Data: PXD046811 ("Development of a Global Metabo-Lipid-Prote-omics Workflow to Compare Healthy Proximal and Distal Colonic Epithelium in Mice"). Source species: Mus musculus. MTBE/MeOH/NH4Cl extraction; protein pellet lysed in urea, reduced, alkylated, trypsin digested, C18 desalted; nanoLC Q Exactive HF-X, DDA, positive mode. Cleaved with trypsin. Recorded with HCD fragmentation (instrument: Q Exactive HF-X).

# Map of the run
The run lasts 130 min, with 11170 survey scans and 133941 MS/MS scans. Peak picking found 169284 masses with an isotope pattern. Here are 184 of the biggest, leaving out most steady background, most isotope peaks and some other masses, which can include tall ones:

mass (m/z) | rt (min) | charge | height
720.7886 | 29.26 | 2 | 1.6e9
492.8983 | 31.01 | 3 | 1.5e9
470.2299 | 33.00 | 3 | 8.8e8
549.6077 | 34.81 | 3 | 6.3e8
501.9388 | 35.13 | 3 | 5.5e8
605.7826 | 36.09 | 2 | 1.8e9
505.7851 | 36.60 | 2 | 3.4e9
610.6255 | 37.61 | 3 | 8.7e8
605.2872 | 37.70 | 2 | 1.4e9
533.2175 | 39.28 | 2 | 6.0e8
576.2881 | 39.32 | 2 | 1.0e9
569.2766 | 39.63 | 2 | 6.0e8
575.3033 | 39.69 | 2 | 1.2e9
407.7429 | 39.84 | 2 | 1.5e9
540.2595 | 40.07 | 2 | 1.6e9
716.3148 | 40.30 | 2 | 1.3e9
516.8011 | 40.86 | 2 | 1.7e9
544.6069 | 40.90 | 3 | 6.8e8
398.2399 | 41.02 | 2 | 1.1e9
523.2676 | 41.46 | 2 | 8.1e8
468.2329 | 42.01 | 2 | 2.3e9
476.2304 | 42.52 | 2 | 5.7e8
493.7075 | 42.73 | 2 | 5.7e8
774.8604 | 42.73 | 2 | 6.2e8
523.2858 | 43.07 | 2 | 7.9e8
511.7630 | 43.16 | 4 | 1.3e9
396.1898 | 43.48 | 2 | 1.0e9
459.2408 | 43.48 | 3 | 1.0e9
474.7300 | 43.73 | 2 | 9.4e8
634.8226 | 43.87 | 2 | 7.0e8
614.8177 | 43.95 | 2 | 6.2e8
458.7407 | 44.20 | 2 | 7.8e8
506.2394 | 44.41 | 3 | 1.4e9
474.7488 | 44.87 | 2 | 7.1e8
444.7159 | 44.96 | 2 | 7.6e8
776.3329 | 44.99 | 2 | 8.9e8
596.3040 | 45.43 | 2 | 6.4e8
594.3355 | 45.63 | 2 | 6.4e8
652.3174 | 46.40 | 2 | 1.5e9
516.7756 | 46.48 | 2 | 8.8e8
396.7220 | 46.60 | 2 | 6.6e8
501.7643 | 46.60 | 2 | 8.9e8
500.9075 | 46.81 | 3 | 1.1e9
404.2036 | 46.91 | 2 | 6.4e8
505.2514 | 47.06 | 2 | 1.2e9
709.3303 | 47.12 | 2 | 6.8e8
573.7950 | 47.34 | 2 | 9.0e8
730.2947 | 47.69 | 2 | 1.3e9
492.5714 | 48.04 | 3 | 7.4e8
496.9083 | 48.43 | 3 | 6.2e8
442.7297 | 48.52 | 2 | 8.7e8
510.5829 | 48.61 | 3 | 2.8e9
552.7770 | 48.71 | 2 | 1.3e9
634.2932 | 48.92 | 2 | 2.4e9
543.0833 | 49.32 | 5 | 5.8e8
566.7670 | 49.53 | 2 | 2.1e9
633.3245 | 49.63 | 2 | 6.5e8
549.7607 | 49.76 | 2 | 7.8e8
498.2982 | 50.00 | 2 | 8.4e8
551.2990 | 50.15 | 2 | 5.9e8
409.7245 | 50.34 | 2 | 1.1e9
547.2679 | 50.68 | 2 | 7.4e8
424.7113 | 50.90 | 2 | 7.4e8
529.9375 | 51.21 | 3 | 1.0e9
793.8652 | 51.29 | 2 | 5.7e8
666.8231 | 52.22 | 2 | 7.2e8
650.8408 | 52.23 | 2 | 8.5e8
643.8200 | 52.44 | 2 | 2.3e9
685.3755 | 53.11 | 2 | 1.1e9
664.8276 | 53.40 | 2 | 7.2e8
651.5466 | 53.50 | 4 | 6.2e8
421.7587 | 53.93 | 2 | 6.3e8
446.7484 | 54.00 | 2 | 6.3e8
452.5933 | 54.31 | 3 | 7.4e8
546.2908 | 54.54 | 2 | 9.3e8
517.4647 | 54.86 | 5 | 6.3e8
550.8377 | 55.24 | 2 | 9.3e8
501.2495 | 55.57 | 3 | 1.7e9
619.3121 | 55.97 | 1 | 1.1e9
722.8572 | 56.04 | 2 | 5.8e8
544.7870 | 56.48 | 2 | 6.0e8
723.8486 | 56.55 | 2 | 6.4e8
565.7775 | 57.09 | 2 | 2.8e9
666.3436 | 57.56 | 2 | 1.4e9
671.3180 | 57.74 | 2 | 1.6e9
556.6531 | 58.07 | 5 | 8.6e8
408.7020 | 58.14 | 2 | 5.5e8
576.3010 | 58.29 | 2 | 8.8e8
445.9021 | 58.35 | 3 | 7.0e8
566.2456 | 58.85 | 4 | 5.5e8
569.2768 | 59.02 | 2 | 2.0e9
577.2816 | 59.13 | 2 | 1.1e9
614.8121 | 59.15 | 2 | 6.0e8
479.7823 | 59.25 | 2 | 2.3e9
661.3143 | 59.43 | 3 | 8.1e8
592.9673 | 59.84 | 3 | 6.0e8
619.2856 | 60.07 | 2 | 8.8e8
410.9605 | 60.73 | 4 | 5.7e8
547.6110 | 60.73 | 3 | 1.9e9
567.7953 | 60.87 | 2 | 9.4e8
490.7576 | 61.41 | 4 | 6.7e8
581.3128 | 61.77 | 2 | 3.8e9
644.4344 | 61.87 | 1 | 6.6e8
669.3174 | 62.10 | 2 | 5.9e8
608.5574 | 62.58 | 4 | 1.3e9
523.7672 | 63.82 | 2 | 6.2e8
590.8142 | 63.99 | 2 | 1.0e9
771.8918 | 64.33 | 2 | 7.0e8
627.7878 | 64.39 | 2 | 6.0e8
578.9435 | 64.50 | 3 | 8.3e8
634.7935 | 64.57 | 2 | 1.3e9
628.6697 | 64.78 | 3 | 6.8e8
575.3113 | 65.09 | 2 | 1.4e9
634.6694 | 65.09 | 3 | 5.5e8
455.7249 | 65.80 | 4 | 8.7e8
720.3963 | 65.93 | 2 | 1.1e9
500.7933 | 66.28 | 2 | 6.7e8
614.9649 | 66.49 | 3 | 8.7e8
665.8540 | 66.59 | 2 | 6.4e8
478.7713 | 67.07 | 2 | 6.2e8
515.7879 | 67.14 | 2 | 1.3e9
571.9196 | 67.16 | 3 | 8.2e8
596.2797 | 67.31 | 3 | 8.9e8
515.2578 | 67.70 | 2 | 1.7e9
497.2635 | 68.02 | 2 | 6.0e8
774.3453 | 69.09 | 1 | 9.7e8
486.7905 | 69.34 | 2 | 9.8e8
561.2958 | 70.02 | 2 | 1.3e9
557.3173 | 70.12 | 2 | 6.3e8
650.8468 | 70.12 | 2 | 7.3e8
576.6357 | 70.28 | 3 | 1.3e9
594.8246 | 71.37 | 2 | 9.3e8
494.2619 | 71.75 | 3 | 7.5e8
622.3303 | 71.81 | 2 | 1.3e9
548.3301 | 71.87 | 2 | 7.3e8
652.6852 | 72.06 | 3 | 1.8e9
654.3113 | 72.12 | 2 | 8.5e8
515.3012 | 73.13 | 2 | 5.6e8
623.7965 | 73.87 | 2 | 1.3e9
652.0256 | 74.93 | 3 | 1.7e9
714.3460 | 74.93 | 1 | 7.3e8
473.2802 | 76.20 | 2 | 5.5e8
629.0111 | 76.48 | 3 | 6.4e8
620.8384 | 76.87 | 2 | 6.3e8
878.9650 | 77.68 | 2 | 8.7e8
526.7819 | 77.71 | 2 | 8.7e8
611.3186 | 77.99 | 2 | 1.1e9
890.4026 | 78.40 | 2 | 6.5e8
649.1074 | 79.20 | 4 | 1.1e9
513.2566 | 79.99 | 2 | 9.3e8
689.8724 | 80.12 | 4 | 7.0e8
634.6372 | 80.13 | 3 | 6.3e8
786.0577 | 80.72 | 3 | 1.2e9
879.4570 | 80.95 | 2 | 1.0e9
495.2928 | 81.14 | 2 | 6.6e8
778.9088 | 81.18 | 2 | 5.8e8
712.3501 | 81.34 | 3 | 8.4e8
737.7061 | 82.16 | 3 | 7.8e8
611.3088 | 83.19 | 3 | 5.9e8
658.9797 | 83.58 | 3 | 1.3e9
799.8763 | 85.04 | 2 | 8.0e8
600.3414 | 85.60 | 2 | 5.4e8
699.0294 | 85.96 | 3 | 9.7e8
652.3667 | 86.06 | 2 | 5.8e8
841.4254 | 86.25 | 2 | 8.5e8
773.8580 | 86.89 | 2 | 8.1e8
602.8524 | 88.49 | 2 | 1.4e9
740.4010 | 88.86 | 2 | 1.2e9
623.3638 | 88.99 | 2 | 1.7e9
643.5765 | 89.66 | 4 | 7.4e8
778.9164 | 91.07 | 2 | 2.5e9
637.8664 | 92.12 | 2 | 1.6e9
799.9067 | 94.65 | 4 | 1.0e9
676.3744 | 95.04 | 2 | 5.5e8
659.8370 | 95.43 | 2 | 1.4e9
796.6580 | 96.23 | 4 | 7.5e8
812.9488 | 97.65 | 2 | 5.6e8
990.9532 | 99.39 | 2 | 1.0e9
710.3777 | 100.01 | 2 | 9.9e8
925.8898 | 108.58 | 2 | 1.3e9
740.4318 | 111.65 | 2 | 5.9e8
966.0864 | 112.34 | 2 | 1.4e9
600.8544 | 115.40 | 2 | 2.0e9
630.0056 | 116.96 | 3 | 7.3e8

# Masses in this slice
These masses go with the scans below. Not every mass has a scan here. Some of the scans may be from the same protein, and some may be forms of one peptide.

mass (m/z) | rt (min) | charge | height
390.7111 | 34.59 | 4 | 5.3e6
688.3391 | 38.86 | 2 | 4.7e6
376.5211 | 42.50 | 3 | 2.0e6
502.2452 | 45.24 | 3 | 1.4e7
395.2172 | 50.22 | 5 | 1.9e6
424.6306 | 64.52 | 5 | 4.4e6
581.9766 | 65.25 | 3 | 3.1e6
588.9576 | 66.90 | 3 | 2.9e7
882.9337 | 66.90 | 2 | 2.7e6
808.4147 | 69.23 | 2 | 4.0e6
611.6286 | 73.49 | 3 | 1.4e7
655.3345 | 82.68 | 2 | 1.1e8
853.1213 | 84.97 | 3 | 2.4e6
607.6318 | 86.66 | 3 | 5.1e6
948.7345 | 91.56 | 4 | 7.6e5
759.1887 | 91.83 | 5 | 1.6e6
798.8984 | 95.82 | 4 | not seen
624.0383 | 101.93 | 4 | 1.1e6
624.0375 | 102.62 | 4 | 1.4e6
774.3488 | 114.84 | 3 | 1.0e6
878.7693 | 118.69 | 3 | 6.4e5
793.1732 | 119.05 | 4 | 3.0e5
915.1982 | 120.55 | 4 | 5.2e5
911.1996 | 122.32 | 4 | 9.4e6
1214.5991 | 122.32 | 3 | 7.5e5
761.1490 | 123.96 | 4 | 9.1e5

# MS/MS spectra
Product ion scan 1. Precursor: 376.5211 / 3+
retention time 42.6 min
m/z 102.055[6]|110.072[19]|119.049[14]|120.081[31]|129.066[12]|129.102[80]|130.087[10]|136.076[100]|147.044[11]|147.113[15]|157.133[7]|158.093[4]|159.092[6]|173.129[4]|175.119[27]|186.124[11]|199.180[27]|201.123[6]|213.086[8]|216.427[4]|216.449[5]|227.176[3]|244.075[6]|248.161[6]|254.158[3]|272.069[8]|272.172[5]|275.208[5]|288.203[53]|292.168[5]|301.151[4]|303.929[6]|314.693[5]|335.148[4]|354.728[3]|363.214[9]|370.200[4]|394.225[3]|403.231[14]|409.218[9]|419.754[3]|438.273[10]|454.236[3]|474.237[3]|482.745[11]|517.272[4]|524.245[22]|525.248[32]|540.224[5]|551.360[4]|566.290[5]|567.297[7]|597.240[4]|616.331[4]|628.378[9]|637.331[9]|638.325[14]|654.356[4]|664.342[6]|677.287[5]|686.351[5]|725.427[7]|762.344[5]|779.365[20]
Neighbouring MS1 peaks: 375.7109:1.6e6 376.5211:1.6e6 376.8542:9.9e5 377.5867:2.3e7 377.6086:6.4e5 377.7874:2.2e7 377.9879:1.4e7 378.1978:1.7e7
Best hit: YGKDFNDIR
Estimated probability: 0.99
From: Metastasis-associated protein MTA2 (Mta2, Q9R190) (or a close relative)
Labelled peaks: Imm-F (120.08), Imm-Y (136.08), y1-NH3 (158.09), y1 (175.12), y2 (288.20), internal-GKD (301.15), y3 (403.23), y7++ (454.24), y8-NH3++ (474.24), y8++ (482.75), y4 (517.27), y5 (664.34), y6-NH3 (762.34), y6 (779.37)

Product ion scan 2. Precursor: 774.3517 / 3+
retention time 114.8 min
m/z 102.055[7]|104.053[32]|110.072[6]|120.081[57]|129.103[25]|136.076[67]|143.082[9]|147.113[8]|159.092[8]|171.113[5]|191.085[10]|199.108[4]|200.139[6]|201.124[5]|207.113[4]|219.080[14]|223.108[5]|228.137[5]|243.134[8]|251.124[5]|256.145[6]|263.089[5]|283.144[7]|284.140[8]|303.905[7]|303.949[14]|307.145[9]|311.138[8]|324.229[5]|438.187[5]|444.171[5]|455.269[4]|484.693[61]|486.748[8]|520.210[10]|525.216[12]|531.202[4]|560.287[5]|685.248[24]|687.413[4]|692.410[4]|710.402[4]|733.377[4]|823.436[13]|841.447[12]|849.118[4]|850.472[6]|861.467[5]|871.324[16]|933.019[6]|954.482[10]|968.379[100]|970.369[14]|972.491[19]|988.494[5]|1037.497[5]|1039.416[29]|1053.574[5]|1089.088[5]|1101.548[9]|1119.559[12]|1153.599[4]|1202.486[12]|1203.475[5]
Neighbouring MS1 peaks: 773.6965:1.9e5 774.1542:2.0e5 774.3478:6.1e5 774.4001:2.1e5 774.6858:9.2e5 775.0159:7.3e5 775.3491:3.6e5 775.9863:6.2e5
Best hit: EEKPLLMMFYAPWC(+57.02)SMC(+57.02)K
Estimated probability: 0.99
From: Protein disulfide-isomerase A5 (Pdia5, Q921X9)
Labelled peaks: a1 (102.06), Imm-M (104.05), Imm-F (120.08), y1-H2O (129.10), Imm-Y (136.08), y1 (147.11), Imm-W (159.09), internal-SM-CO (191.09), internal-SM (219.08), internal-PW-CO (256.15), internal-MM (263.09), internal-FY-CO (283.14), internal-PW (284.14), y2 (307.15), internal-FY (311.14), internal-PLL (324.23), y3 (438.19), internal-PWC(+57.02) (444.17), internal-PLLM (455.27), y7++ (484.69), b8++ (486.75), y8++ (520.21), y4 (525.22), internal-PWC(+57.02)S (531.20), b9++ (560.29), y5 (685.25), b6 (710.40), internal-PLLMMF (733.38), b7-H2O (823.44), b7 (841.45), y6 (871.32), b8-H2O (954.48), y7 (968.38), b8 (972.49), y8 (1039.42), b9-H2O (1101.55), b9 (1119.56), y9 (1202.49)

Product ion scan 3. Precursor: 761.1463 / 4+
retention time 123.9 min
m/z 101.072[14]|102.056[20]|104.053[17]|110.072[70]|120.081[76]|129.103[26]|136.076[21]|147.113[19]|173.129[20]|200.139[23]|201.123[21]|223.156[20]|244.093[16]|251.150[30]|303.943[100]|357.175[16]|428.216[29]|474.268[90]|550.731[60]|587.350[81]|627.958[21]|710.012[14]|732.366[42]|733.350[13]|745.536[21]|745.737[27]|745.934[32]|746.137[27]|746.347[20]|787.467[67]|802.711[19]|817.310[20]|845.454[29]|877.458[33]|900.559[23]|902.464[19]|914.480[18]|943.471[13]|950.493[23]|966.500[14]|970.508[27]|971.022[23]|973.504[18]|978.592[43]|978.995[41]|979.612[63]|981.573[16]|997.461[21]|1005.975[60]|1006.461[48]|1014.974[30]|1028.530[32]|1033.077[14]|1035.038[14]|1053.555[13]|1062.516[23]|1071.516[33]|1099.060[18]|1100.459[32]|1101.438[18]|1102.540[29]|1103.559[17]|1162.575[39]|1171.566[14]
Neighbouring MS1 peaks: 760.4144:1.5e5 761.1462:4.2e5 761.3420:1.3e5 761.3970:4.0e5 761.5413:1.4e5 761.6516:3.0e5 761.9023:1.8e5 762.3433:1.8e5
Best hit: ERVEAFLGAELC(+57.02)QEAHSTILSILGQAAK
Estimated probability: 0.90
From: Glutathione S-transferase theta-2 (Gstt2, Q61133)
Labelled peaks: Imm-Q (101.07), a1 (102.06), Imm-H (110.07), Imm-F (120.08), y1-H2O (129.10), y1 (147.11), y2-H2O (200.14), y2-NH3 (201.12), y5 (474.27), y6 (587.35), b6 (732.37), y8 (787.47), b7 (845.45), y9 (900.56), b8 (902.46), y18++ (970.51), b9 (973.50), b18-H2O++ (1005.98), b18-NH3++ (1006.46), b18++ (1014.97), y19++ (1035.04), b19-H2O++ (1062.52), b19++ (1071.52), y21++ (1099.06), b10 (1102.54), b21-H2O++ (1162.58), b21++ (1171.57)

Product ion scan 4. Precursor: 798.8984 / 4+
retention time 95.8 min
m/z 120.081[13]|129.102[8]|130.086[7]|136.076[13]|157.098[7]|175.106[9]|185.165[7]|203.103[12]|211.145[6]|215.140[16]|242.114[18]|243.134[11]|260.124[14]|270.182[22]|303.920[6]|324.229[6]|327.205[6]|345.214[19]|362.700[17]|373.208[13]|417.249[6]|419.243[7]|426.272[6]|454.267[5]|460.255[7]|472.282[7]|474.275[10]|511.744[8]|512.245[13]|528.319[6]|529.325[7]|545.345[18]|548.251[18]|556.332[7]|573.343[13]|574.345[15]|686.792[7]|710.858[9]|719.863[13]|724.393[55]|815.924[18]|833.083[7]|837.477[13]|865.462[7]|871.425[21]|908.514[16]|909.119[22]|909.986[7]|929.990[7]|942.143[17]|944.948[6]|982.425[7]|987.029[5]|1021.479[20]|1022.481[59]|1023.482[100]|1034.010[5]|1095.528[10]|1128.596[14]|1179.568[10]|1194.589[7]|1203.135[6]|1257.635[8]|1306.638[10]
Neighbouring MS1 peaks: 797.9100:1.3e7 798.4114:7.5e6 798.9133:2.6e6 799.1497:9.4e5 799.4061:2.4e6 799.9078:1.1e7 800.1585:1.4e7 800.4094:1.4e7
Best hit: LESEDDVSQAFLEAVAEEKPHVKPYFSK
Estimated probability: 0.60
From: Myosin light chain kinase, smooth muscle (Mylk, Q6PDN3), if the peptide is right
Labelled peaks: Imm-F (120.08), y1-H2O (129.10), y1-NH3 (130.09), Imm-Y (136.08), a2 (215.14), b2 (243.13), y15++ (865.46), y16++ (929.99), y21++ (1203.14)

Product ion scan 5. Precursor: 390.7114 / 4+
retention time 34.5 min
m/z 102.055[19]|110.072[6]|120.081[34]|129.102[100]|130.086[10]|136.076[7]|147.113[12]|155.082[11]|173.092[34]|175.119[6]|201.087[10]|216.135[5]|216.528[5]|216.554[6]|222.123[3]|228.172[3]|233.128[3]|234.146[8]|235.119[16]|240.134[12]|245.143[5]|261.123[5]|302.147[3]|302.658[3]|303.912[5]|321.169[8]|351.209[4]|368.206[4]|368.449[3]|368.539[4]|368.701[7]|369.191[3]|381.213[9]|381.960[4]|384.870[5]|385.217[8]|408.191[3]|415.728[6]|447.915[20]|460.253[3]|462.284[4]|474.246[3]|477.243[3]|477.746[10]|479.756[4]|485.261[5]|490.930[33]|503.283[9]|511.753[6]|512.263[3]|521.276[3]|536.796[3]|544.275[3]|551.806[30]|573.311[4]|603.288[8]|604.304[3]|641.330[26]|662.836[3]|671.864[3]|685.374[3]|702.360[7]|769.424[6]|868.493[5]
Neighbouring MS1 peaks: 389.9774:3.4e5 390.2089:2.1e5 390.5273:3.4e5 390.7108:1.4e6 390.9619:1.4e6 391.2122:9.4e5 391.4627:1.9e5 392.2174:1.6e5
Best hit: AEEKPHVKPYFSK
Estimated probability: 0.99
From: Myosin light chain kinase, smooth muscle (Mylk, Q6PDN3)
Labelled peaks: Imm-E (102.06), Imm-H (110.07), Imm-F (120.08), y1-H2O (129.10), y1-NH3 (130.09), Imm-Y (136.08), y1 (147.11), a2 (173.09), b2 (201.09), y2-H2O (216.14), y2 (234.15), y5++ (321.17), y9+++ (368.21), y9+++ 13C (368.54), y3 (381.21), y6++ (385.22), internal-PYF (408.19), b8++ (460.25), internal-KPHV (462.28), y8++ (503.28), y4 (544.28), y9++ (551.81), y5 (641.33), y11-NH3++ (671.86), y6 (769.42), y7 (868.49)

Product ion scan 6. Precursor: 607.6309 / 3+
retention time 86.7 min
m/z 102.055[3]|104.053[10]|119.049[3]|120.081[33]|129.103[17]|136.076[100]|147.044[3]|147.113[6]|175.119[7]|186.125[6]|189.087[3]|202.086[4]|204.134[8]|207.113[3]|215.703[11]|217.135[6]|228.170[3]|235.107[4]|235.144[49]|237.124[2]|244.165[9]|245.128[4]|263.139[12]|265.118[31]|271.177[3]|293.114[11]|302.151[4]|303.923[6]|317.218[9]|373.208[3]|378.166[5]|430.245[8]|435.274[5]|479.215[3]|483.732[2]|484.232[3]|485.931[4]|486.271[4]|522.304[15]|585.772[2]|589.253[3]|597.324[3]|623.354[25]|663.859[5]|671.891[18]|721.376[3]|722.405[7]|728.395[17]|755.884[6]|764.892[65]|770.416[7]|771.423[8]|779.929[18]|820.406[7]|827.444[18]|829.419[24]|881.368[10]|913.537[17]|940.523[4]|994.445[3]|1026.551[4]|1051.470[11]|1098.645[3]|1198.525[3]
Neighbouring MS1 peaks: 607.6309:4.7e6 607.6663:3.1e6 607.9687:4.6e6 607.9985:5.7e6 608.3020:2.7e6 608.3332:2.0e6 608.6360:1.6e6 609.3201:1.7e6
Best hit: YESDRTELGFTSFIR
Estimated probability: 0.99
From: Protein disulfide-isomerase A5 (Pdia5, Q921X9)
Labelled peaks: Imm-E (102.06), Imm-F (120.08), Imm-Y (136.08), y1 (175.12), internal-TS (189.09), internal-SF-CO (207.11), internal-SF (235.11), a2 (265.12), y2-NH3 (271.18), b2 (293.11), y3 (435.27), y4 (522.30), y5 (623.35), y11++ (663.86), y12++ (721.38), y13-H2O++ (755.88), y13++ (764.89), y6 (770.42), y14-H2O++ (820.41), y7 (827.44), y14++ (829.42), b7 (881.37), y8 (940.52), b8 (994.45), b9 (1051.47), b10 (1198.53)
Probably co-isolated: YVDTPFGKPSDALILGK, charge 3, m/z 607.67; its peaks: y1 (147.11), y2 (204.13), b2 (263.14), y3 (317.22), b3 (378.17), b4 (479.22), y9 (913.54)

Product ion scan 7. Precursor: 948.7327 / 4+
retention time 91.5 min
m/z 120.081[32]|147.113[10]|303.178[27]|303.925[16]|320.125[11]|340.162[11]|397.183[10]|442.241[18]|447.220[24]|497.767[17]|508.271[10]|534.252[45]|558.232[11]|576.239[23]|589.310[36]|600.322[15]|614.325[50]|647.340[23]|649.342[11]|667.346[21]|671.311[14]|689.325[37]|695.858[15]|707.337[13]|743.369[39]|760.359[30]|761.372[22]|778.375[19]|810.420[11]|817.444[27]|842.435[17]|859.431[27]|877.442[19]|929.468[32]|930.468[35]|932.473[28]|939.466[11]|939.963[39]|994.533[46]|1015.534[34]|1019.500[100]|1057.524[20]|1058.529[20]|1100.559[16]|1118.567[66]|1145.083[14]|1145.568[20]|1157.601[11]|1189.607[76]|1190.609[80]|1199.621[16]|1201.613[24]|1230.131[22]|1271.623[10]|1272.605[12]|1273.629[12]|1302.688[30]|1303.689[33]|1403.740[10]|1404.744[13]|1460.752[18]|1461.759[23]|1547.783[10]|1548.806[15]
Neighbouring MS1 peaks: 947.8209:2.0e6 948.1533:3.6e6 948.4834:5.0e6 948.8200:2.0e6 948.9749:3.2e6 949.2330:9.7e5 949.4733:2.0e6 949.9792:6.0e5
Best hit: GDFFPPERPQQLPHGLGGIGMGLGPGGQPIDANHLSK
Estimated probability: 0.60
From: Heterogeneous nuclear ribonucleoprotein M (Hnrnpm, Q9D0E1), if the peptide is right
Labelled peaks: Imm-F (120.08), y1 (147.11), b3 (320.13), y9++ (497.77), y13++ (667.35), y14++ (695.86), y9 (994.53), b22++ (1145.08), y25++ (1190.61), b23++ (1201.61), b24++ (1230.13), y27-NH3++ (1302.69)

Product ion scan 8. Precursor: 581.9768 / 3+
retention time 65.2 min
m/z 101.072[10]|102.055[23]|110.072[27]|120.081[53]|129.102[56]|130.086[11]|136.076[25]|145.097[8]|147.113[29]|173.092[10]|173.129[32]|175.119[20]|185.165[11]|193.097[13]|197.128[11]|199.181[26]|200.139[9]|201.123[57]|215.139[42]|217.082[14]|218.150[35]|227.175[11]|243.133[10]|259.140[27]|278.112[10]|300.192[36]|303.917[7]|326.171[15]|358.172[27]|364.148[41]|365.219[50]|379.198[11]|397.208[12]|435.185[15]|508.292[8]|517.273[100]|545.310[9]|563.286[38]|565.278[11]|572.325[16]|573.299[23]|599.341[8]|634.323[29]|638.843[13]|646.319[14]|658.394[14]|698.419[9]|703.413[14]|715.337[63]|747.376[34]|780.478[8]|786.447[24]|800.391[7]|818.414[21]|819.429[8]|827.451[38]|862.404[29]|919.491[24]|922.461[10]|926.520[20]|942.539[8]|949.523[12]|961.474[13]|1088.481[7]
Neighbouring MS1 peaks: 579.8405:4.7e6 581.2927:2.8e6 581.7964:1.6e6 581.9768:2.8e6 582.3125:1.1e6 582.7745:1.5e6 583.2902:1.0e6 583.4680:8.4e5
Best hit: KLLEDVEVATEPTGSR
Estimated probability: 0.99
From: Immunoglobulin-binding protein 1 (Igbp1, Q61249)
Labelled peaks: Imm-E (102.06), y1 (175.12), y5++ (259.14), y5 (517.27), y11++ (573.30), b5 (599.34), y6 (646.32), b6 (698.42), y7 (747.38), y8-H2O (800.39), y8 (818.41), b7 (827.45), b8 (926.52)

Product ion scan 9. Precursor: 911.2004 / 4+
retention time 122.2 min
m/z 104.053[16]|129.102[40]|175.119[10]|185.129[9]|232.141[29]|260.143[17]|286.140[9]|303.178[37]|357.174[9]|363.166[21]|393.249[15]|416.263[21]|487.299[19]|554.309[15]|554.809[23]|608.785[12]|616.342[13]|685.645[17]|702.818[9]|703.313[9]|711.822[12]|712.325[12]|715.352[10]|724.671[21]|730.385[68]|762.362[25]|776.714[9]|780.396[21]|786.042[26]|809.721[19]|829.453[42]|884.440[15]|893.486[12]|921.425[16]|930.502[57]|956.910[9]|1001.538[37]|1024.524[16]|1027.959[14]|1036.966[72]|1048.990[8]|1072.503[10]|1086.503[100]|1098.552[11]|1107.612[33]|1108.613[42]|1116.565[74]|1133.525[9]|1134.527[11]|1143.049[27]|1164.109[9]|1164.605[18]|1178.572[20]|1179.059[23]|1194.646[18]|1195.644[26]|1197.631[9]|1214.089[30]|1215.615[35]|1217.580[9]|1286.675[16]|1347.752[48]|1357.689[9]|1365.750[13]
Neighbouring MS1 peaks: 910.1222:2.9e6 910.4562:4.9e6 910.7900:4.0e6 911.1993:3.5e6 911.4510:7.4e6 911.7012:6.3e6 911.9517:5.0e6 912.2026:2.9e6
Best hit: MKPEFESAAEVLHGDAESSGVLAAVDATVNEALAGR
Estimated probability: 0.98
From: Protein disulfide-isomerase A5 (Pdia5, Q921X9)
Labelled peaks: Imm-M (104.05), y1 (175.12), internal-LA (185.13), y2 (232.14), b2 (260.14), internal-AVD (286.14), y3 (303.18), internal-AAVD (357.17), y4 (416.26), y5 (487.30), y6 (616.34), b21+++ (724.67), y7 (730.39), b23+++ (786.04), b24+++ (809.72), y8 (829.45), y27+++ (884.44), b17++ (921.43), y9 (930.50), y10 (1001.54), b20-H2O++ (1027.96), b20++ (1036.97), b21++ (1086.50), y11-H2O (1098.55), y11 (1116.57), b22-NH3++ (1134.53), b22++ (1143.05), b23++ (1178.57), y12-H2O (1197.63), b24++ (1214.09), y13 (1286.68)
Probably co-isolated: TFNLPLLMLGGGGYTIR, charge 2, m/z 912.00; its peaks: b3 (363.17), y8 (780.40), y9 (893.49), y10 (1024.52), y13 (1347.75)

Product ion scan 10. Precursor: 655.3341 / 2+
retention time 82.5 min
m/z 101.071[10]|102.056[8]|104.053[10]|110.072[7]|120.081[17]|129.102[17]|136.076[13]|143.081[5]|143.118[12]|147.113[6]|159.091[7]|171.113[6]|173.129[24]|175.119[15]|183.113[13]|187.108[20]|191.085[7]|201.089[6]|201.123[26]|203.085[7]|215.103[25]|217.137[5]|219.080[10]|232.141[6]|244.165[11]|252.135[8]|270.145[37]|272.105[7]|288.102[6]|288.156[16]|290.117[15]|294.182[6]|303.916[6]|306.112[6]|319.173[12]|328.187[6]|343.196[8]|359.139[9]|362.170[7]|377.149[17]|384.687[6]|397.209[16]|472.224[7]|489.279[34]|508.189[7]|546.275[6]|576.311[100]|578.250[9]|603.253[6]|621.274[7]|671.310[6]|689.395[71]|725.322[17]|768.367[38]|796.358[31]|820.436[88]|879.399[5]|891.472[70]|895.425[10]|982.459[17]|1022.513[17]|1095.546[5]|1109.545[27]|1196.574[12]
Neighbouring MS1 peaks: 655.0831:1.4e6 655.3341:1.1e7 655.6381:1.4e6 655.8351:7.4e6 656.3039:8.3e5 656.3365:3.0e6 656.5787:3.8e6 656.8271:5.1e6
Best hit: LSSMAMISGLSGR
Estimated probability: 0.99
From: Myosin light chain kinase, smooth muscle (Mylk, Q6PDN3)
Labelled peaks: Imm-M (104.05), internal-GL-CO (143.12), internal-GL (171.11), a2 (173.13), y1 (175.12), b2-H2O (183.11), internal-SM-CO (191.09), b2 (201.12), internal-MA (203.09), internal-SM (219.08), y2 (232.14), b3-H2O (270.15), internal-SMA-H2O (272.11), internal-SSM-H2O (288.10), b3 (288.16), internal-SMA (290.12), internal-SSM (306.11), y3 (319.17), internal-SSMA (377.15), b5-H2O (472.22), y5 (489.28), y11-H2O++ (546.28), y6 (576.31), b6 (621.27), y7 (689.40), y8 (820.44), y9 (891.47), y10 (1022.51), y11 (1109.55), y12 (1196.57)

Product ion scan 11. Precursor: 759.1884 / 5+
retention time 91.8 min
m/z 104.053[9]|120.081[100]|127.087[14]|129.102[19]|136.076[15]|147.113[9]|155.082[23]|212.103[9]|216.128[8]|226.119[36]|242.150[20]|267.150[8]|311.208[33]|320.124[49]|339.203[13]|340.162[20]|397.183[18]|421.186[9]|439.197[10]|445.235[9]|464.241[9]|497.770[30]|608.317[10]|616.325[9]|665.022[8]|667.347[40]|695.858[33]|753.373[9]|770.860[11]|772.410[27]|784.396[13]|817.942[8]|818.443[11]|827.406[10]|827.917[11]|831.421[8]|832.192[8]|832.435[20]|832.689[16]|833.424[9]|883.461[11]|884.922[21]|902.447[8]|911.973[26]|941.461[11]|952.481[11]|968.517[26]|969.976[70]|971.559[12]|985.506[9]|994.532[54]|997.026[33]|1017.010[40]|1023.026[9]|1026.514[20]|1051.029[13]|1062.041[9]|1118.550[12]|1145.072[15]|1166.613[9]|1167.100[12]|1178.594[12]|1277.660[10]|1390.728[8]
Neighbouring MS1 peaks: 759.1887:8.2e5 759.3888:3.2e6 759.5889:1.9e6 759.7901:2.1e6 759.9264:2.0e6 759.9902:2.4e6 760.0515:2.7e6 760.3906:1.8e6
Best hit: GDFFPPERPQQLPHGLGGIGMGLGPGGQPIDANHLSK
Estimated probability: 0.60
From: Heterogeneous nuclear ribonucleoprotein M (Hnrnpm, Q9D0E1), if the peptide is right
Labelled peaks: Imm-M (104.05), Imm-F (120.08), y1-H2O (129.10), y1 (147.11), internal-GPG (212.10), b3 (320.12), internal-PGGQ (340.16), y13+++ (445.24), y14+++ (464.24), y9++ (497.77), internal-PERPQ (608.32), y13++ (667.35), y14++ (695.86), y7 (784.40), y9 (994.53), b20++ (1051.03), b22++ (1145.07)
Probably co-isolated: GPAIGIDLGTTYSC(+57.02)VGVFQHGK, charge 3, m/z 759.72; its peaks: b2 (155.08), b3 (226.12), b4 (339.20), y5 (616.33), y7 (772.41), y10 (1118.55)

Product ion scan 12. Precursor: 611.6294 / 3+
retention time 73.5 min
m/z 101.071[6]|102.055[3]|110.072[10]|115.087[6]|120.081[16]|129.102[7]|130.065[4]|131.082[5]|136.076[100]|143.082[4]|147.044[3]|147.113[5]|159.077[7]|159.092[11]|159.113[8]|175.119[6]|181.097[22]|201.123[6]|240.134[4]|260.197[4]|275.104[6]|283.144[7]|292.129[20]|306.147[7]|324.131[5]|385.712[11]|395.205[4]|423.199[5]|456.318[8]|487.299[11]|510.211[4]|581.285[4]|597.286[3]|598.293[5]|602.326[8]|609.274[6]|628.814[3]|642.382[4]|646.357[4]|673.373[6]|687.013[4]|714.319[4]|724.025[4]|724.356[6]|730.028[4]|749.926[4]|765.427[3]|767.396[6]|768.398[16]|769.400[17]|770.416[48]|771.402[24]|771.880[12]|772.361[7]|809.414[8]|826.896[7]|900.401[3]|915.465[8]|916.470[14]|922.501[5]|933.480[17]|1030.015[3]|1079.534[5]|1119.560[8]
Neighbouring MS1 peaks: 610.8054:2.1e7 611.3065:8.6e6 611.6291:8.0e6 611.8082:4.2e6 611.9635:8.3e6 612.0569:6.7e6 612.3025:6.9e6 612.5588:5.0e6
Best hit: YQVADHWYPADLQAR
Estimated probability: 0.99
From: Glutathione S-transferase theta-2 (Gstt2, Q61133)
Labelled peaks: Imm-Q (101.07), Imm-H (110.07), Imm-Y (136.08), Imm-W (159.09), y1 (175.12), b2-NH3 (275.10), b2 (292.13), internal-ADH (324.13), y7++ (385.71), internal-VADH (423.20), y4 (487.30), internal-ADHW (510.21), y5 (602.33), y10++ (628.81), b6 (714.32), y7 (770.42), y14-NH3++ (826.90), b7 (900.40), y8-H2O (915.47), y8 (933.48), y9 (1119.56)

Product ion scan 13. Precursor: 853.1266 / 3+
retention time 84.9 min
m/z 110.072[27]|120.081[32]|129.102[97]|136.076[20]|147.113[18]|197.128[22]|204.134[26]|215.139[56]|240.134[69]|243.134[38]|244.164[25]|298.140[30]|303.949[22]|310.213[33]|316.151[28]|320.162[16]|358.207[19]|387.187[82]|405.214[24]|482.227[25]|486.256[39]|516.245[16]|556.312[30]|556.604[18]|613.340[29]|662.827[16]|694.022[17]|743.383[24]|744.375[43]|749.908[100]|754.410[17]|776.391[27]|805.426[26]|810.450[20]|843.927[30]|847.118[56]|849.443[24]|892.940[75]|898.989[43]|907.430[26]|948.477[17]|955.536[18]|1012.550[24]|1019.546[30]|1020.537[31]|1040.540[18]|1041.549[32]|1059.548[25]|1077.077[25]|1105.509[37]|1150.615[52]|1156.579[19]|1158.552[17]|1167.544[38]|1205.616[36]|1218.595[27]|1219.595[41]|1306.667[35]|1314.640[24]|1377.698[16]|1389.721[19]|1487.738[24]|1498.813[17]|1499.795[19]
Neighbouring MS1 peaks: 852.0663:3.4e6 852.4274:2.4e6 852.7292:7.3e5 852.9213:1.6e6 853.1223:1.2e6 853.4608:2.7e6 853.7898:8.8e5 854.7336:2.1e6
Best hit: EKFENLGIQPPKGVLMYGPPGTGK
Estimated probability: 0.90
From: 26S proteasome regulatory subunit 6A (Psmc3, O88685)
Labelled peaks: Imm-F (120.08), y1-H2O (129.10), Imm-Y (136.08), y1 (147.11), y2 (204.13), b2-H2O (240.13), b3 (405.21), b4-H2O (516.25), y6 (556.31), y7 (613.34), b6-H2O (743.38), y15++ (749.91), y8 (776.39), y16-NH3++ (805.43), precursor-H2O+++ (847.12), y18++ (898.99), y9 (907.43), y19++ (955.54), y20++ (1012.55), b9-H2O (1041.55), b9 (1059.55), y21++ (1077.08), y22++ (1150.62), y15 (1498.81)

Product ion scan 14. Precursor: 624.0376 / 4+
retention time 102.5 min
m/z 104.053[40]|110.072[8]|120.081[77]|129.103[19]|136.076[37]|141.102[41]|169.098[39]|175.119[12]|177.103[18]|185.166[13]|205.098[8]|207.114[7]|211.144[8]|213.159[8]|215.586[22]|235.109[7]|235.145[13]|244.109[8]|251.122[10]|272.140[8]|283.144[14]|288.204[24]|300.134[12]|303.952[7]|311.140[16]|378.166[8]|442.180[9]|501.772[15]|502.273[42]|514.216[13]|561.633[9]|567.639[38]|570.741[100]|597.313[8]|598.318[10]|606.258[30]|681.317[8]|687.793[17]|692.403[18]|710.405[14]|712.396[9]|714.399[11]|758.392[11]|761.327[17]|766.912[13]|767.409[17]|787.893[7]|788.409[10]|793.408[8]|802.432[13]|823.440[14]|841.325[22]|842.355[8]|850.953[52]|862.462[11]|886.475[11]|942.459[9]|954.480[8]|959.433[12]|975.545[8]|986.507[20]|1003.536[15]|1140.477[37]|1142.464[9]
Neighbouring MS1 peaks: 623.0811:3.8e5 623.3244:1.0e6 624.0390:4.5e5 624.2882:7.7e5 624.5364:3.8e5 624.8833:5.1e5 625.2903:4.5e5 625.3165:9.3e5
Relative to scan 2, this peptide measures about 172.09 Da heavier. The peaks in common include scan 2's b6. Moved by the same mass, divided by the ion's charge: scan 2's y7 to 1140.48 (y8 here), y7++ to 570.74 (y8++ here), y8++ to 606.26 (y9++ here).
Best hit: EEKPLLMMFYAPWC(+57.02)SM(+15.99)C(+57.02)KR
Estimated probability: 0.85
From: Protein disulfide-isomerase A5 (Pdia5, Q921X9)
Labelled peaks: Imm-M (104.05), Imm-F (120.08), Imm-Y (136.08), y1 (175.12), internal-MFY (442.18), y8++ (570.74), y9++ (606.26), y10++ (687.79), b6-H2O (692.40), b6 (710.41), y11++ (761.33), b7-H2O (823.44), b8-H2O (954.48), y8 (1140.48)

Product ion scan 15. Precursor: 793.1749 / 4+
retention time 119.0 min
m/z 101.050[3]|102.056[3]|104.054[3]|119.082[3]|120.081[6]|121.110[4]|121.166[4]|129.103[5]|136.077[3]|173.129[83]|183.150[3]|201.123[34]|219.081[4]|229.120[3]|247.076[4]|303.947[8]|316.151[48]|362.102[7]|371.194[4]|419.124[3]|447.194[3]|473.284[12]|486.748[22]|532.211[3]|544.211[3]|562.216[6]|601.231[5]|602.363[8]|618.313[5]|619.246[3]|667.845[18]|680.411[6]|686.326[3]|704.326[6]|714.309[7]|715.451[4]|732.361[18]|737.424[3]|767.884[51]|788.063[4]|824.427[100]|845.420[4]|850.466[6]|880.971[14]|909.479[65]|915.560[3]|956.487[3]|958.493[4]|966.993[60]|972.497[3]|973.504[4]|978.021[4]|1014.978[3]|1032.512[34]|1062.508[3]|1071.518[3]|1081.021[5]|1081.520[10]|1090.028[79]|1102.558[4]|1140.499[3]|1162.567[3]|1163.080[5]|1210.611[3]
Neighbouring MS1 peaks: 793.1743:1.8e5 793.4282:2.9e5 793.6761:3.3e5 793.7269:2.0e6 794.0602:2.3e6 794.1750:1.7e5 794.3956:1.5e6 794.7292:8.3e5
Relative to scan 3, the neutral mass is about 128.11 Da heavier. Shared peaks include scan 3's b6, b9, b10, b18++ and b19++. Shifted by that mass: scan 3's y6 to 715.45 (y7 here), y8 to 915.56 (y9 here).
Best hit: ERVEAFLGAELC(+57.02)QEAHSTILSILGQAAKK
Estimated probability: 0.90
From: Glutathione S-transferase theta-2 (Gstt2, Q61133)
Labelled peaks: a1 (102.06), Imm-F (120.08), y1-H2O (129.10), y6 (602.36), y7 (715.45), b6 (732.36), y9 (915.56), b9-NH3 (956.49), b9 (973.50), y18++ (978.02), b18++ (1014.98), b19-H2O++ (1062.51), b19++ (1071.52), b10 (1102.56), b21-H2O++ (1162.57), b21-NH3++ (1163.08)
Probably co-isolated: SLDMDGIIAEVRAQYEDIANR, charge 3, m/z 793.73; its peaks: b2 (201.12), b3 (316.15), b4 (447.19), y4 (473.28), b5 (562.22)

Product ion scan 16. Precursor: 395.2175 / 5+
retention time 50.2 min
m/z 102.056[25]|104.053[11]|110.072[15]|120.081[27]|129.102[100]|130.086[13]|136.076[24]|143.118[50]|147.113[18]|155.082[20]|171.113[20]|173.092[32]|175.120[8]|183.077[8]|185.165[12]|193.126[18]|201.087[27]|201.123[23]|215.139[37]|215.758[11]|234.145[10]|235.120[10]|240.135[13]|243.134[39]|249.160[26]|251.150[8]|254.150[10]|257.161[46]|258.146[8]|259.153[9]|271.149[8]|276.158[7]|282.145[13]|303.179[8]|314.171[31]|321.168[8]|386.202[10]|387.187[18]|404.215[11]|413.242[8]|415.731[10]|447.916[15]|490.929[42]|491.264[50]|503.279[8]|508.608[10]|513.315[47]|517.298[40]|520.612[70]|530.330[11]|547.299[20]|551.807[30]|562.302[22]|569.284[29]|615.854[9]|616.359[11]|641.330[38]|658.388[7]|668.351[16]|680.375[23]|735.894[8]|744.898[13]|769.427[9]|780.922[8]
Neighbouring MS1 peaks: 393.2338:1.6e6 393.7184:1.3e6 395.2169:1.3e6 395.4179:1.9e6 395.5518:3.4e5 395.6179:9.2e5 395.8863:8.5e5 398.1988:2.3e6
Against scan 5, the neutral mass is about 412.23 Da heavier. The peaks in common include that scan's y1, y2, y5, y5++, y6, y8++ and y9++.
Best hit: LEAVAEEKPHVKPYFSK
Estimated probability: 0.99
From: Myosin light chain kinase, smooth muscle (Mylk, Q6PDN3)
Labelled peaks: Imm-E (102.06), Imm-H (110.07), Imm-F (120.08), y1-H2O (129.10), y1-NH3 (130.09), Imm-Y (136.08), y1 (147.11), a2 (215.14), y2 (234.15), b2 (243.13), b3 (314.17), y5++ (321.17), internal-EEK (387.19), b4 (413.24), y8++ (503.28), y13+++ (520.61), y9++ (551.81), y10++ (615.85), y10++ 13C (616.36), y5 (641.33), y11++ (680.38), y12-H2O++ (735.89), y12++ (744.90), y6 (769.43)

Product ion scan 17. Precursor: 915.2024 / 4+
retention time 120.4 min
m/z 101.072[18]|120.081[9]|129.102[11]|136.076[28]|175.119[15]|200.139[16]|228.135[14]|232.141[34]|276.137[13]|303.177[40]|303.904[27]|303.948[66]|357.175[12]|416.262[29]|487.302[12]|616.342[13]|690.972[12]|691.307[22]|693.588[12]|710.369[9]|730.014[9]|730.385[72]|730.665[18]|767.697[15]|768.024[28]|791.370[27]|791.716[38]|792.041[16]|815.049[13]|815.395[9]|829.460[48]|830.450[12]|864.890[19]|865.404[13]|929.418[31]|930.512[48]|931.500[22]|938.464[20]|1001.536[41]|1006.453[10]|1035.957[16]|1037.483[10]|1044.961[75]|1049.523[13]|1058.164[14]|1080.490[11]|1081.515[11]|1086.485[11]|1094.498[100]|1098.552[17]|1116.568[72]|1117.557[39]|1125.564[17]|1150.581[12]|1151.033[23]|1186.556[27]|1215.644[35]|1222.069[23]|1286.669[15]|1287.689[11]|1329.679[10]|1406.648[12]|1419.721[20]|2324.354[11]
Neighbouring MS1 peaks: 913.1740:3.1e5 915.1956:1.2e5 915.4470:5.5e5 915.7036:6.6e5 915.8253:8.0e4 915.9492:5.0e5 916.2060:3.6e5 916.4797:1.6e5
Relative to scan 9, the neutral mass is about 16.01 Da heavier. Shared peaks include scan 9's y5, y6, y7, y8, y9, y10, y11 and y13. Shifted by that mass, divided by the ion's charge: scan 9's b17++ to 929.42, b20++ to 1044.96, b21++ to 1094.50, b22++ to 1151.03, b23++ to 1186.56.
Best hit: M(+15.99)KPEFESAAEVLHGDAESSGVLAAVDATVNEALAGR
Estimated probability: 0.99
From: Protein disulfide-isomerase A5 (Pdia5, Q921X9)
Labelled peaks: Imm-F (120.08), y1 (175.12), y2 (232.14), b2 (276.14), y3 (303.18), internal-AAVD (357.18), y4 (416.26), y5 (487.30), y6 (616.34), y7 (730.39), b22+++ (767.70), b23+++ (791.37), b24+++ (815.05), y8 (829.46), b16++ (864.89), b17++ (929.42), y9 (930.51), y10 (1001.54), b20-H2O++ (1035.96), b20++ (1044.96), y22-H2O++ (1049.52), b32+++ (1081.52), b21++ (1094.50), y11-H2O (1098.55), y11 (1116.57), b22++ (1151.03), b23++ (1186.56), y12 (1215.64), b24++ (1222.07), y13 (1286.67), b28-NH3++ (1406.65)

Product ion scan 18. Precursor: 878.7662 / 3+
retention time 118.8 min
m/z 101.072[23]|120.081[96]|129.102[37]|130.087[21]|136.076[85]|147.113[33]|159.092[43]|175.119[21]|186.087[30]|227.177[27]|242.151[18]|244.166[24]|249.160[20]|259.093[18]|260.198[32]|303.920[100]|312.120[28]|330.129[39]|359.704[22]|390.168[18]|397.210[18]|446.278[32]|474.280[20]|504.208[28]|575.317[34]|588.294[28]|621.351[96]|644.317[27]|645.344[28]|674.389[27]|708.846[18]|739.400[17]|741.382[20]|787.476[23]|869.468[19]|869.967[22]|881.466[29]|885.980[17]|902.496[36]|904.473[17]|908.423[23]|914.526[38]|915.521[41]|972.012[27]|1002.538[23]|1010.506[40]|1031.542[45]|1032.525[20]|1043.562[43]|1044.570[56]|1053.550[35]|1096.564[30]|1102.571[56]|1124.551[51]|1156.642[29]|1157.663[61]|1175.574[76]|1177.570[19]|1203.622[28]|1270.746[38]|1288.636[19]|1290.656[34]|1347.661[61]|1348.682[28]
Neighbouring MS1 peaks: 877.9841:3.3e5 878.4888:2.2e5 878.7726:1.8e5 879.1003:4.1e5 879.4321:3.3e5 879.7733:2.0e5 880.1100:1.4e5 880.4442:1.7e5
Best hit: GRFLFPYENYGSTAEDIVEWLK
Estimated probability: 0.99
From: Protein disulfide-isomerase A5 (Pdia5, Q921X9)
Labelled peaks: Imm-F (120.08), y1-H2O (129.10), y1-NH3 (130.09), Imm-Y (136.08), y1 (147.11), Imm-W (159.09), y2 (260.20), b6++ (359.70), internal-PYE (390.17), y3 (446.28), b4 (474.28), internal-PYEN (504.21), y4 (575.32), b5 (621.35), b10++ (644.32), y5 (674.39), y6 (787.48), b7 (881.47), y7 (902.50), b8 (1010.51), y8 (1031.54), y9 (1102.57), b9 (1124.55), y10 (1203.62), y11 (1290.66), y12 (1347.66)

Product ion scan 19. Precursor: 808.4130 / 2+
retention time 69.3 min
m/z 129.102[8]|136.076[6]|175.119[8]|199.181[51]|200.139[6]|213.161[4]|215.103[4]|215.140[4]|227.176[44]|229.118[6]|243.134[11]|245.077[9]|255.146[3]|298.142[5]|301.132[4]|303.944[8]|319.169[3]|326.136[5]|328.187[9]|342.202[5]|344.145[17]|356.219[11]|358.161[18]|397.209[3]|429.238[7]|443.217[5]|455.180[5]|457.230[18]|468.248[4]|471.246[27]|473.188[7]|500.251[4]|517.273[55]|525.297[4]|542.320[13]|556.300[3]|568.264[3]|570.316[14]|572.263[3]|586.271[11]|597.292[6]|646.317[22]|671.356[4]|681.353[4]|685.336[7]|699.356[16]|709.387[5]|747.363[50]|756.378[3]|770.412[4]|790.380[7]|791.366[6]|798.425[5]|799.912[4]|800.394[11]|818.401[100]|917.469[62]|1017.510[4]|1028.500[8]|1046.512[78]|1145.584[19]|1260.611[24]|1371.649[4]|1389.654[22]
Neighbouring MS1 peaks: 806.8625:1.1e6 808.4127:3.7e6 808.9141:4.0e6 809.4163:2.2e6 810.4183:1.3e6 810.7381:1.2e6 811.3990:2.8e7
Relative to scan 8, this peptide measures about 128.10 Da lighter. The peaks in common include that scan's y1, y5, y6, y7 and y8. Moved by the same mass: that scan's b5 to 471.25 (b4 here), b6 to 570.32 (b5 here), b7 to 699.36 (b6 here), b8 to 798.43 (b7 here).
Best hit: LLEDVEVATEPTGSR
Estimated probability: 0.99
From: Immunoglobulin-binding protein 1 (Igbp1, Q61249)
Labelled peaks: y1 (175.12), a2 (199.18), internal-DV (215.10), internal-LE-CO (215.14), b2 (227.18), internal-VE (229.12), internal-LE (243.13), internal-ED (245.08), y3 (319.17), internal-EDV-H2O (326.14), internal-VEV (328.19), internal-EDV (344.15), b3 (356.22), internal-LED (358.16), internal-DVEV (443.22), internal-LEDV (457.23), b4 (471.25), internal-EDVE (473.19), y5-NH3 (500.25), y5 (517.27), a5 (542.32), b5 (570.32), y6 (646.32), b6 (699.36), y7 (747.36), b7 (798.43), y8-H2O (800.39), y8 (818.40), y9 (917.47), y10-H2O (1028.50), y10 (1046.51), y11 (1145.58), y12 (1260.61), y13-H2O (1371.65), y13 (1389.65)

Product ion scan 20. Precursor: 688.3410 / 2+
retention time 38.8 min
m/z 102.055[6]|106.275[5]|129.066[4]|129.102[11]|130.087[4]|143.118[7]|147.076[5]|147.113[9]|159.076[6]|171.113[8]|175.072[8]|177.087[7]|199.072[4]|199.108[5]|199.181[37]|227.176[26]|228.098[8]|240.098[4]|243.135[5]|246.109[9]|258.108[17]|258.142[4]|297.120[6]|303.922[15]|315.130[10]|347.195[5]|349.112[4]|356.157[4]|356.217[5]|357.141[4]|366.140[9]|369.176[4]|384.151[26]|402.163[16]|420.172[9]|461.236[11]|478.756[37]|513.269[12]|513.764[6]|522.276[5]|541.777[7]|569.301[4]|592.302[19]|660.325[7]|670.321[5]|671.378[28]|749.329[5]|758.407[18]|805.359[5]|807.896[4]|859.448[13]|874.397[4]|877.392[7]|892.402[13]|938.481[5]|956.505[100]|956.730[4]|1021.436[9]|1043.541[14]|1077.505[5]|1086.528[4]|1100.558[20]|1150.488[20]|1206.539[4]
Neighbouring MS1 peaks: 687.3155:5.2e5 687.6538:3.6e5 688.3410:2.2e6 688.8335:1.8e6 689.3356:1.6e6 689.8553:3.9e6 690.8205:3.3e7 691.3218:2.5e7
Best hit: SSTGSPTSPINAEK
Estimated probability: 0.99
From: Myosin light chain kinase, smooth muscle (Mylk, Q6PDN3)
Labelled peaks: Imm-E (102.06), y1-H2O (129.10), y1-NH3 (130.09), a2 (147.08), y1 (147.11), internal-TG (159.08), internal-PT-CO (171.11), b2 (175.07), internal-PT (199.11), internal-STG-H2O (228.10), internal-STG (246.11), b3-H2O (258.11), y2-H2O (258.14), b4-H2O (315.13), y3 (347.20), b5-H2O (402.16), b5 (420.17), y4 (461.24), y9++ (478.76), y10-H2O++ (513.27), y10-NH3++ (513.76), y10++ (522.28), y11-H2O++ (541.78), y12-H2O++ (592.30), y6 (671.38), y7 (758.41), y8 (859.45), y9-H2O (938.48), y9 (956.51), y10 (1043.54), y11 (1100.56)
Probably co-isolated: LLEESEEKGANSA, charge 2, m/z 688.83; its peaks: y2 (177.09), b2 (227.18), b3 (356.22), y9 (892.40), b10 (1086.53), y11 (1150.49)

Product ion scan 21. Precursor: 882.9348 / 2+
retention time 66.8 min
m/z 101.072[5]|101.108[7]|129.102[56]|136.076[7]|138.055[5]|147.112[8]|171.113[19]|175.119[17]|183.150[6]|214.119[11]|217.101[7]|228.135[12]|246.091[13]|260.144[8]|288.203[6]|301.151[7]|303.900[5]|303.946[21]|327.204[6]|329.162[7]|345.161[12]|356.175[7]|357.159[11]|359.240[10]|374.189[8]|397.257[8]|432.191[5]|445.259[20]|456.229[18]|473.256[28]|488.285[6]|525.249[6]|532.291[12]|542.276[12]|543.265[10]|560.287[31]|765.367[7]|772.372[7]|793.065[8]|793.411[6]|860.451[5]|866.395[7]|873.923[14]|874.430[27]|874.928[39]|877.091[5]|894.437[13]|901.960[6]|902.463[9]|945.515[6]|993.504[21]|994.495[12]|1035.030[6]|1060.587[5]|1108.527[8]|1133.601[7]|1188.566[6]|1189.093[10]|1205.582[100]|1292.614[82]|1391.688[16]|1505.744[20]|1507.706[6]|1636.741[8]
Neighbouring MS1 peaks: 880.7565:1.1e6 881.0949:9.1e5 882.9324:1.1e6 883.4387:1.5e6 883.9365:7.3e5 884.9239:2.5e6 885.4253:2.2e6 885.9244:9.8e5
Best hit: KMNVSPDVNYEELAR
Estimated probability: 0.99
From: 26S proteasome regulatory subunit 6A (Psmc3, O88685)
Labelled peaks: a1 (101.11), Imm-Y (136.08), y1 (175.12), internal-NV (214.12), internal-MN (246.09), b2 (260.14), internal-NVS (301.15), internal-MNV (345.16), b3-H2O (356.18), b3-NH3 (357.16), y3 (359.24), b3 (374.19), internal-MNVS (432.19), a4 (445.26), b4-NH3 (456.23), b4 (473.26), y4 (488.29), a5 (532.29), b5-H2O (542.28), b5-NH3 (543.27), b5 (560.29), b7 (772.37), precursor-H2O++ (873.92), precursor-NH3++ (874.43), precursor-NH3++ 13C (874.93), y7 (894.44), y8 (993.50), y9 (1108.53), y10-NH3 (1188.57), y10 (1205.58), y11 (1292.61), y12 (1391.69), y13 (1505.74)

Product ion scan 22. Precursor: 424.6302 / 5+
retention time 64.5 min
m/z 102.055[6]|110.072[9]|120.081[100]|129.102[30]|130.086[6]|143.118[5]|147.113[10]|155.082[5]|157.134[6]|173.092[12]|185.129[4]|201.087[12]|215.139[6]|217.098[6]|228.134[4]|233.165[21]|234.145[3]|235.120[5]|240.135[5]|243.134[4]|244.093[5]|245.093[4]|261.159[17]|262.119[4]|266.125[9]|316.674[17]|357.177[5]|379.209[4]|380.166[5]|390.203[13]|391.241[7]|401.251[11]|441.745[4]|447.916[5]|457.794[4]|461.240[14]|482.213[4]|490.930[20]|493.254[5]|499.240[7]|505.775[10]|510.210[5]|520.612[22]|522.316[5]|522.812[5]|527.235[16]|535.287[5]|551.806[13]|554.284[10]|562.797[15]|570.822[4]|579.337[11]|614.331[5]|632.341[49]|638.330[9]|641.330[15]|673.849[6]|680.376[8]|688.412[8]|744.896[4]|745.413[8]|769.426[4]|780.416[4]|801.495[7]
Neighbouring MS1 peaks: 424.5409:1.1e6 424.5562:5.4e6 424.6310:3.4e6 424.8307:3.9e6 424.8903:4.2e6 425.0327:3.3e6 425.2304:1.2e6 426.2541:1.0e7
Against scan 16, the neutral mass is about 147.06 Da heavier. The peaks in common include scan 16's y1, y2, y5, y6, y9++, y11++, y12++ and y13+++. Shifted by that mass: scan 16's b2 to 390.20 (b3 here), b3 to 461.24 (b4 here).
Best hit: FLEAVAEEKPHVKPYFSK
Estimated probability: 0.99
From: Myosin light chain kinase, smooth muscle (Mylk, Q6PDN3)
Labelled peaks: Imm-E (102.06), Imm-H (110.07), Imm-F (120.08), y1-H2O (129.10), y1-NH3 (130.09), y1 (147.11), a2 (233.17), y2 (234.15), b2 (261.16), b3 (390.20), b4 (461.24), y13+++ (520.61), y9++ (551.81), y5 (641.33), y11++ (680.38), y12++ (744.90), y6 (769.43), y13++ (780.42)

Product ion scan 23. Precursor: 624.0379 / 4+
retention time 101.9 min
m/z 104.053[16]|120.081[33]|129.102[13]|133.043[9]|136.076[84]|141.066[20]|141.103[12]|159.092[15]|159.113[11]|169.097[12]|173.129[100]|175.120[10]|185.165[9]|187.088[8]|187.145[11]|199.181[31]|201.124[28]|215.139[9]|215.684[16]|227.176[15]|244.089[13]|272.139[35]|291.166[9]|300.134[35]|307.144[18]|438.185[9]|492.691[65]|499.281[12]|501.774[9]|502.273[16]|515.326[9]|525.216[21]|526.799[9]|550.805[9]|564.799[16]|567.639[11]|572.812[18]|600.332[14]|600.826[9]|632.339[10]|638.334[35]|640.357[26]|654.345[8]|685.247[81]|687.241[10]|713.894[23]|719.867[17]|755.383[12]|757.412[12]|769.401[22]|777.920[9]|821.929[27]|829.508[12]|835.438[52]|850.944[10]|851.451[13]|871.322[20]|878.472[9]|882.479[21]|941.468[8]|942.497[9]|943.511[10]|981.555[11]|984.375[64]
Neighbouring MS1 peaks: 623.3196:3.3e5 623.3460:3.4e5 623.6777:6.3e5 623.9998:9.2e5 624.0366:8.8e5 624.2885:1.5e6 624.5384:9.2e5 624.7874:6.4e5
Against scan 2, the neutral mass is about 172.09 Da heavier. Recurring here: scan 2's y2, y3, y4, y5 and y6.
Best hit: REEKPLLMMFYAP(+15.99)WC(+57.02)SMC(+57.02)K
Estimated probability: 0.70
Other contenders: REEKPLLMMFYAPW(+15.99)C(+57.02)SMC(+57.02)K [0.25]
The doubt is over which residue is modified.
From: Protein disulfide-isomerase A5 (Pdia5, Q921X9)
Labelled peaks (top candidate): Imm-M (104.05), Imm-F (120.08), y1-H2O (129.10), Imm-C(cam) (133.04), Imm-Y (136.08), Imm-W (159.09), y2 (307.14), y3 (438.19), y7++ (492.69), b8++ (499.28), y4 (525.22), b9++ (564.80), b10++ (638.33), y5 (685.25), b11++ (719.87), b12++ (755.38), y6 (871.32), y7 (984.38)
Probably co-isolated: SIDQFANLVLHQTVER, charge 3, m/z 624.00; its peaks: y1 (175.12), b2 (201.12), y5 (632.34), y6 (769.40), y7 (882.48), y8 (981.56)

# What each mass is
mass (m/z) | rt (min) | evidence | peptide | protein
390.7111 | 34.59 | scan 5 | AEEKPHVKPYFSK | Mylk
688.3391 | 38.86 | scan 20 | SSTGSPTSPINAEK | Mylk
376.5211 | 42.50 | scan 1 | YGKDFNDIR | Mta2 (or a close relative)
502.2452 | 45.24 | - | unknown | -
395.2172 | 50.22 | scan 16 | LEAVAEEKPHVKPYFSK | Mylk
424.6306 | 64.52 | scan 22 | FLEAVAEEKPHVKPYFSK | Mylk
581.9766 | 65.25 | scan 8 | KLLEDVEVATEPTGSR | Igbp1
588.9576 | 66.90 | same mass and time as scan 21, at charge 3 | KMNVSPDVNYEELAR | Psmc3
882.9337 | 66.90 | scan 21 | KMNVSPDVNYEELAR | Psmc3
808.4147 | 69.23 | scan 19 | LLEDVEVATEPTGSR | Igbp1
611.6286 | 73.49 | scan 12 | YQVADHWYPADLQAR | Gstt2
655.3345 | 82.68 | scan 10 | LSSMAMISGLSGR | Mylk
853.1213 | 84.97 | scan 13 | EKFENLGIQPPKGVLMYGPPGTGK | Psmc3
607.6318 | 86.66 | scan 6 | YESDRTELGFTSFIR | Pdia5
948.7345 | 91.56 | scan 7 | GDFFPPERPQQLPHGLGGIGMGLGPGGQPIDANHLSK (uncertain) | Hnrnpm, if the peptide is right
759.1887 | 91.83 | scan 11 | GDFFPPERPQQLPHGLGGIGMGLGPGGQPIDANHLSK (uncertain) | Hnrnpm, if the peptide is right
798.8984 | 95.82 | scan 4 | LESEDDVSQAFLEAVAEEKPHVKPYFSK (uncertain) | Mylk, if the peptide is right
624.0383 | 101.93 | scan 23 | REEKPLLMMFYAP(+15.99)WC(+57.02)SMC(+57.02)K (site uncertain) | Pdia5
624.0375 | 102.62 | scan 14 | EEKPLLMMFYAPWC(+57.02)SM(+15.99)C(+57.02)KR | Pdia5
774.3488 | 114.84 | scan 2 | EEKPLLMMFYAPWC(+57.02)SMC(+57.02)K | Pdia5
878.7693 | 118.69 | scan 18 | GRFLFPYENYGSTAEDIVEWLK | Pdia5
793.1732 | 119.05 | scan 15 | ERVEAFLGAELC(+57.02)QEAHSTILSILGQAAKK | Gstt2
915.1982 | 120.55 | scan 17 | M(+15.99)KPEFESAAEVLHGDAESSGVLAAVDATVNEALAGR | Pdia5
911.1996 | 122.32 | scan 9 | MKPEFESAAEVLHGDAESSGVLAAVDATVNEALAGR | Pdia5
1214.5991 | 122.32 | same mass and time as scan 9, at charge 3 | MKPEFESAAEVLHGDAESSGVLAAVDATVNEALAGR | Pdia5
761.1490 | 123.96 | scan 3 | ERVEAFLGAELC(+57.02)QEAHSTILSILGQAAK | Gstt2

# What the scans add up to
- Scans 2, 6, 9, 14, 17, 18 and 23: 6 peptides of Protein disulfide-isomerase A5 (Pdia5, Q921X9). These scans cover residues 166-185, 234-255, 309-344 and 486-500 of its 517 residues.
- Scans 3, 12 and 15: 3 peptides of Glutathione S-transferase theta-2 (Gstt2, Q61133). These scans cover residues 78-92 and 195-223 of its 244 residues.
- Scans 5, 10, 16, 20 and 22: 5 peptides of Myosin light chain kinase, smooth muscle (Mylk, Q6PDN3). These scans cover residues 1780-1792, 1794-1807 and 1818-1835 of its 1941 residues. Scan 4 may belong here too.
- Scans 8 and 19: 2 peptides of Immunoglobulin-binding protein 1 (Igbp1, Q61249). These scans cover residues 22-37 of its 340 residues.
- Scans 13 and 21: 2 peptides of 26S proteasome regulatory subunit 6A (Psmc3, O88685). These scans cover residues 213-236 and 375-389 of its 442 residues.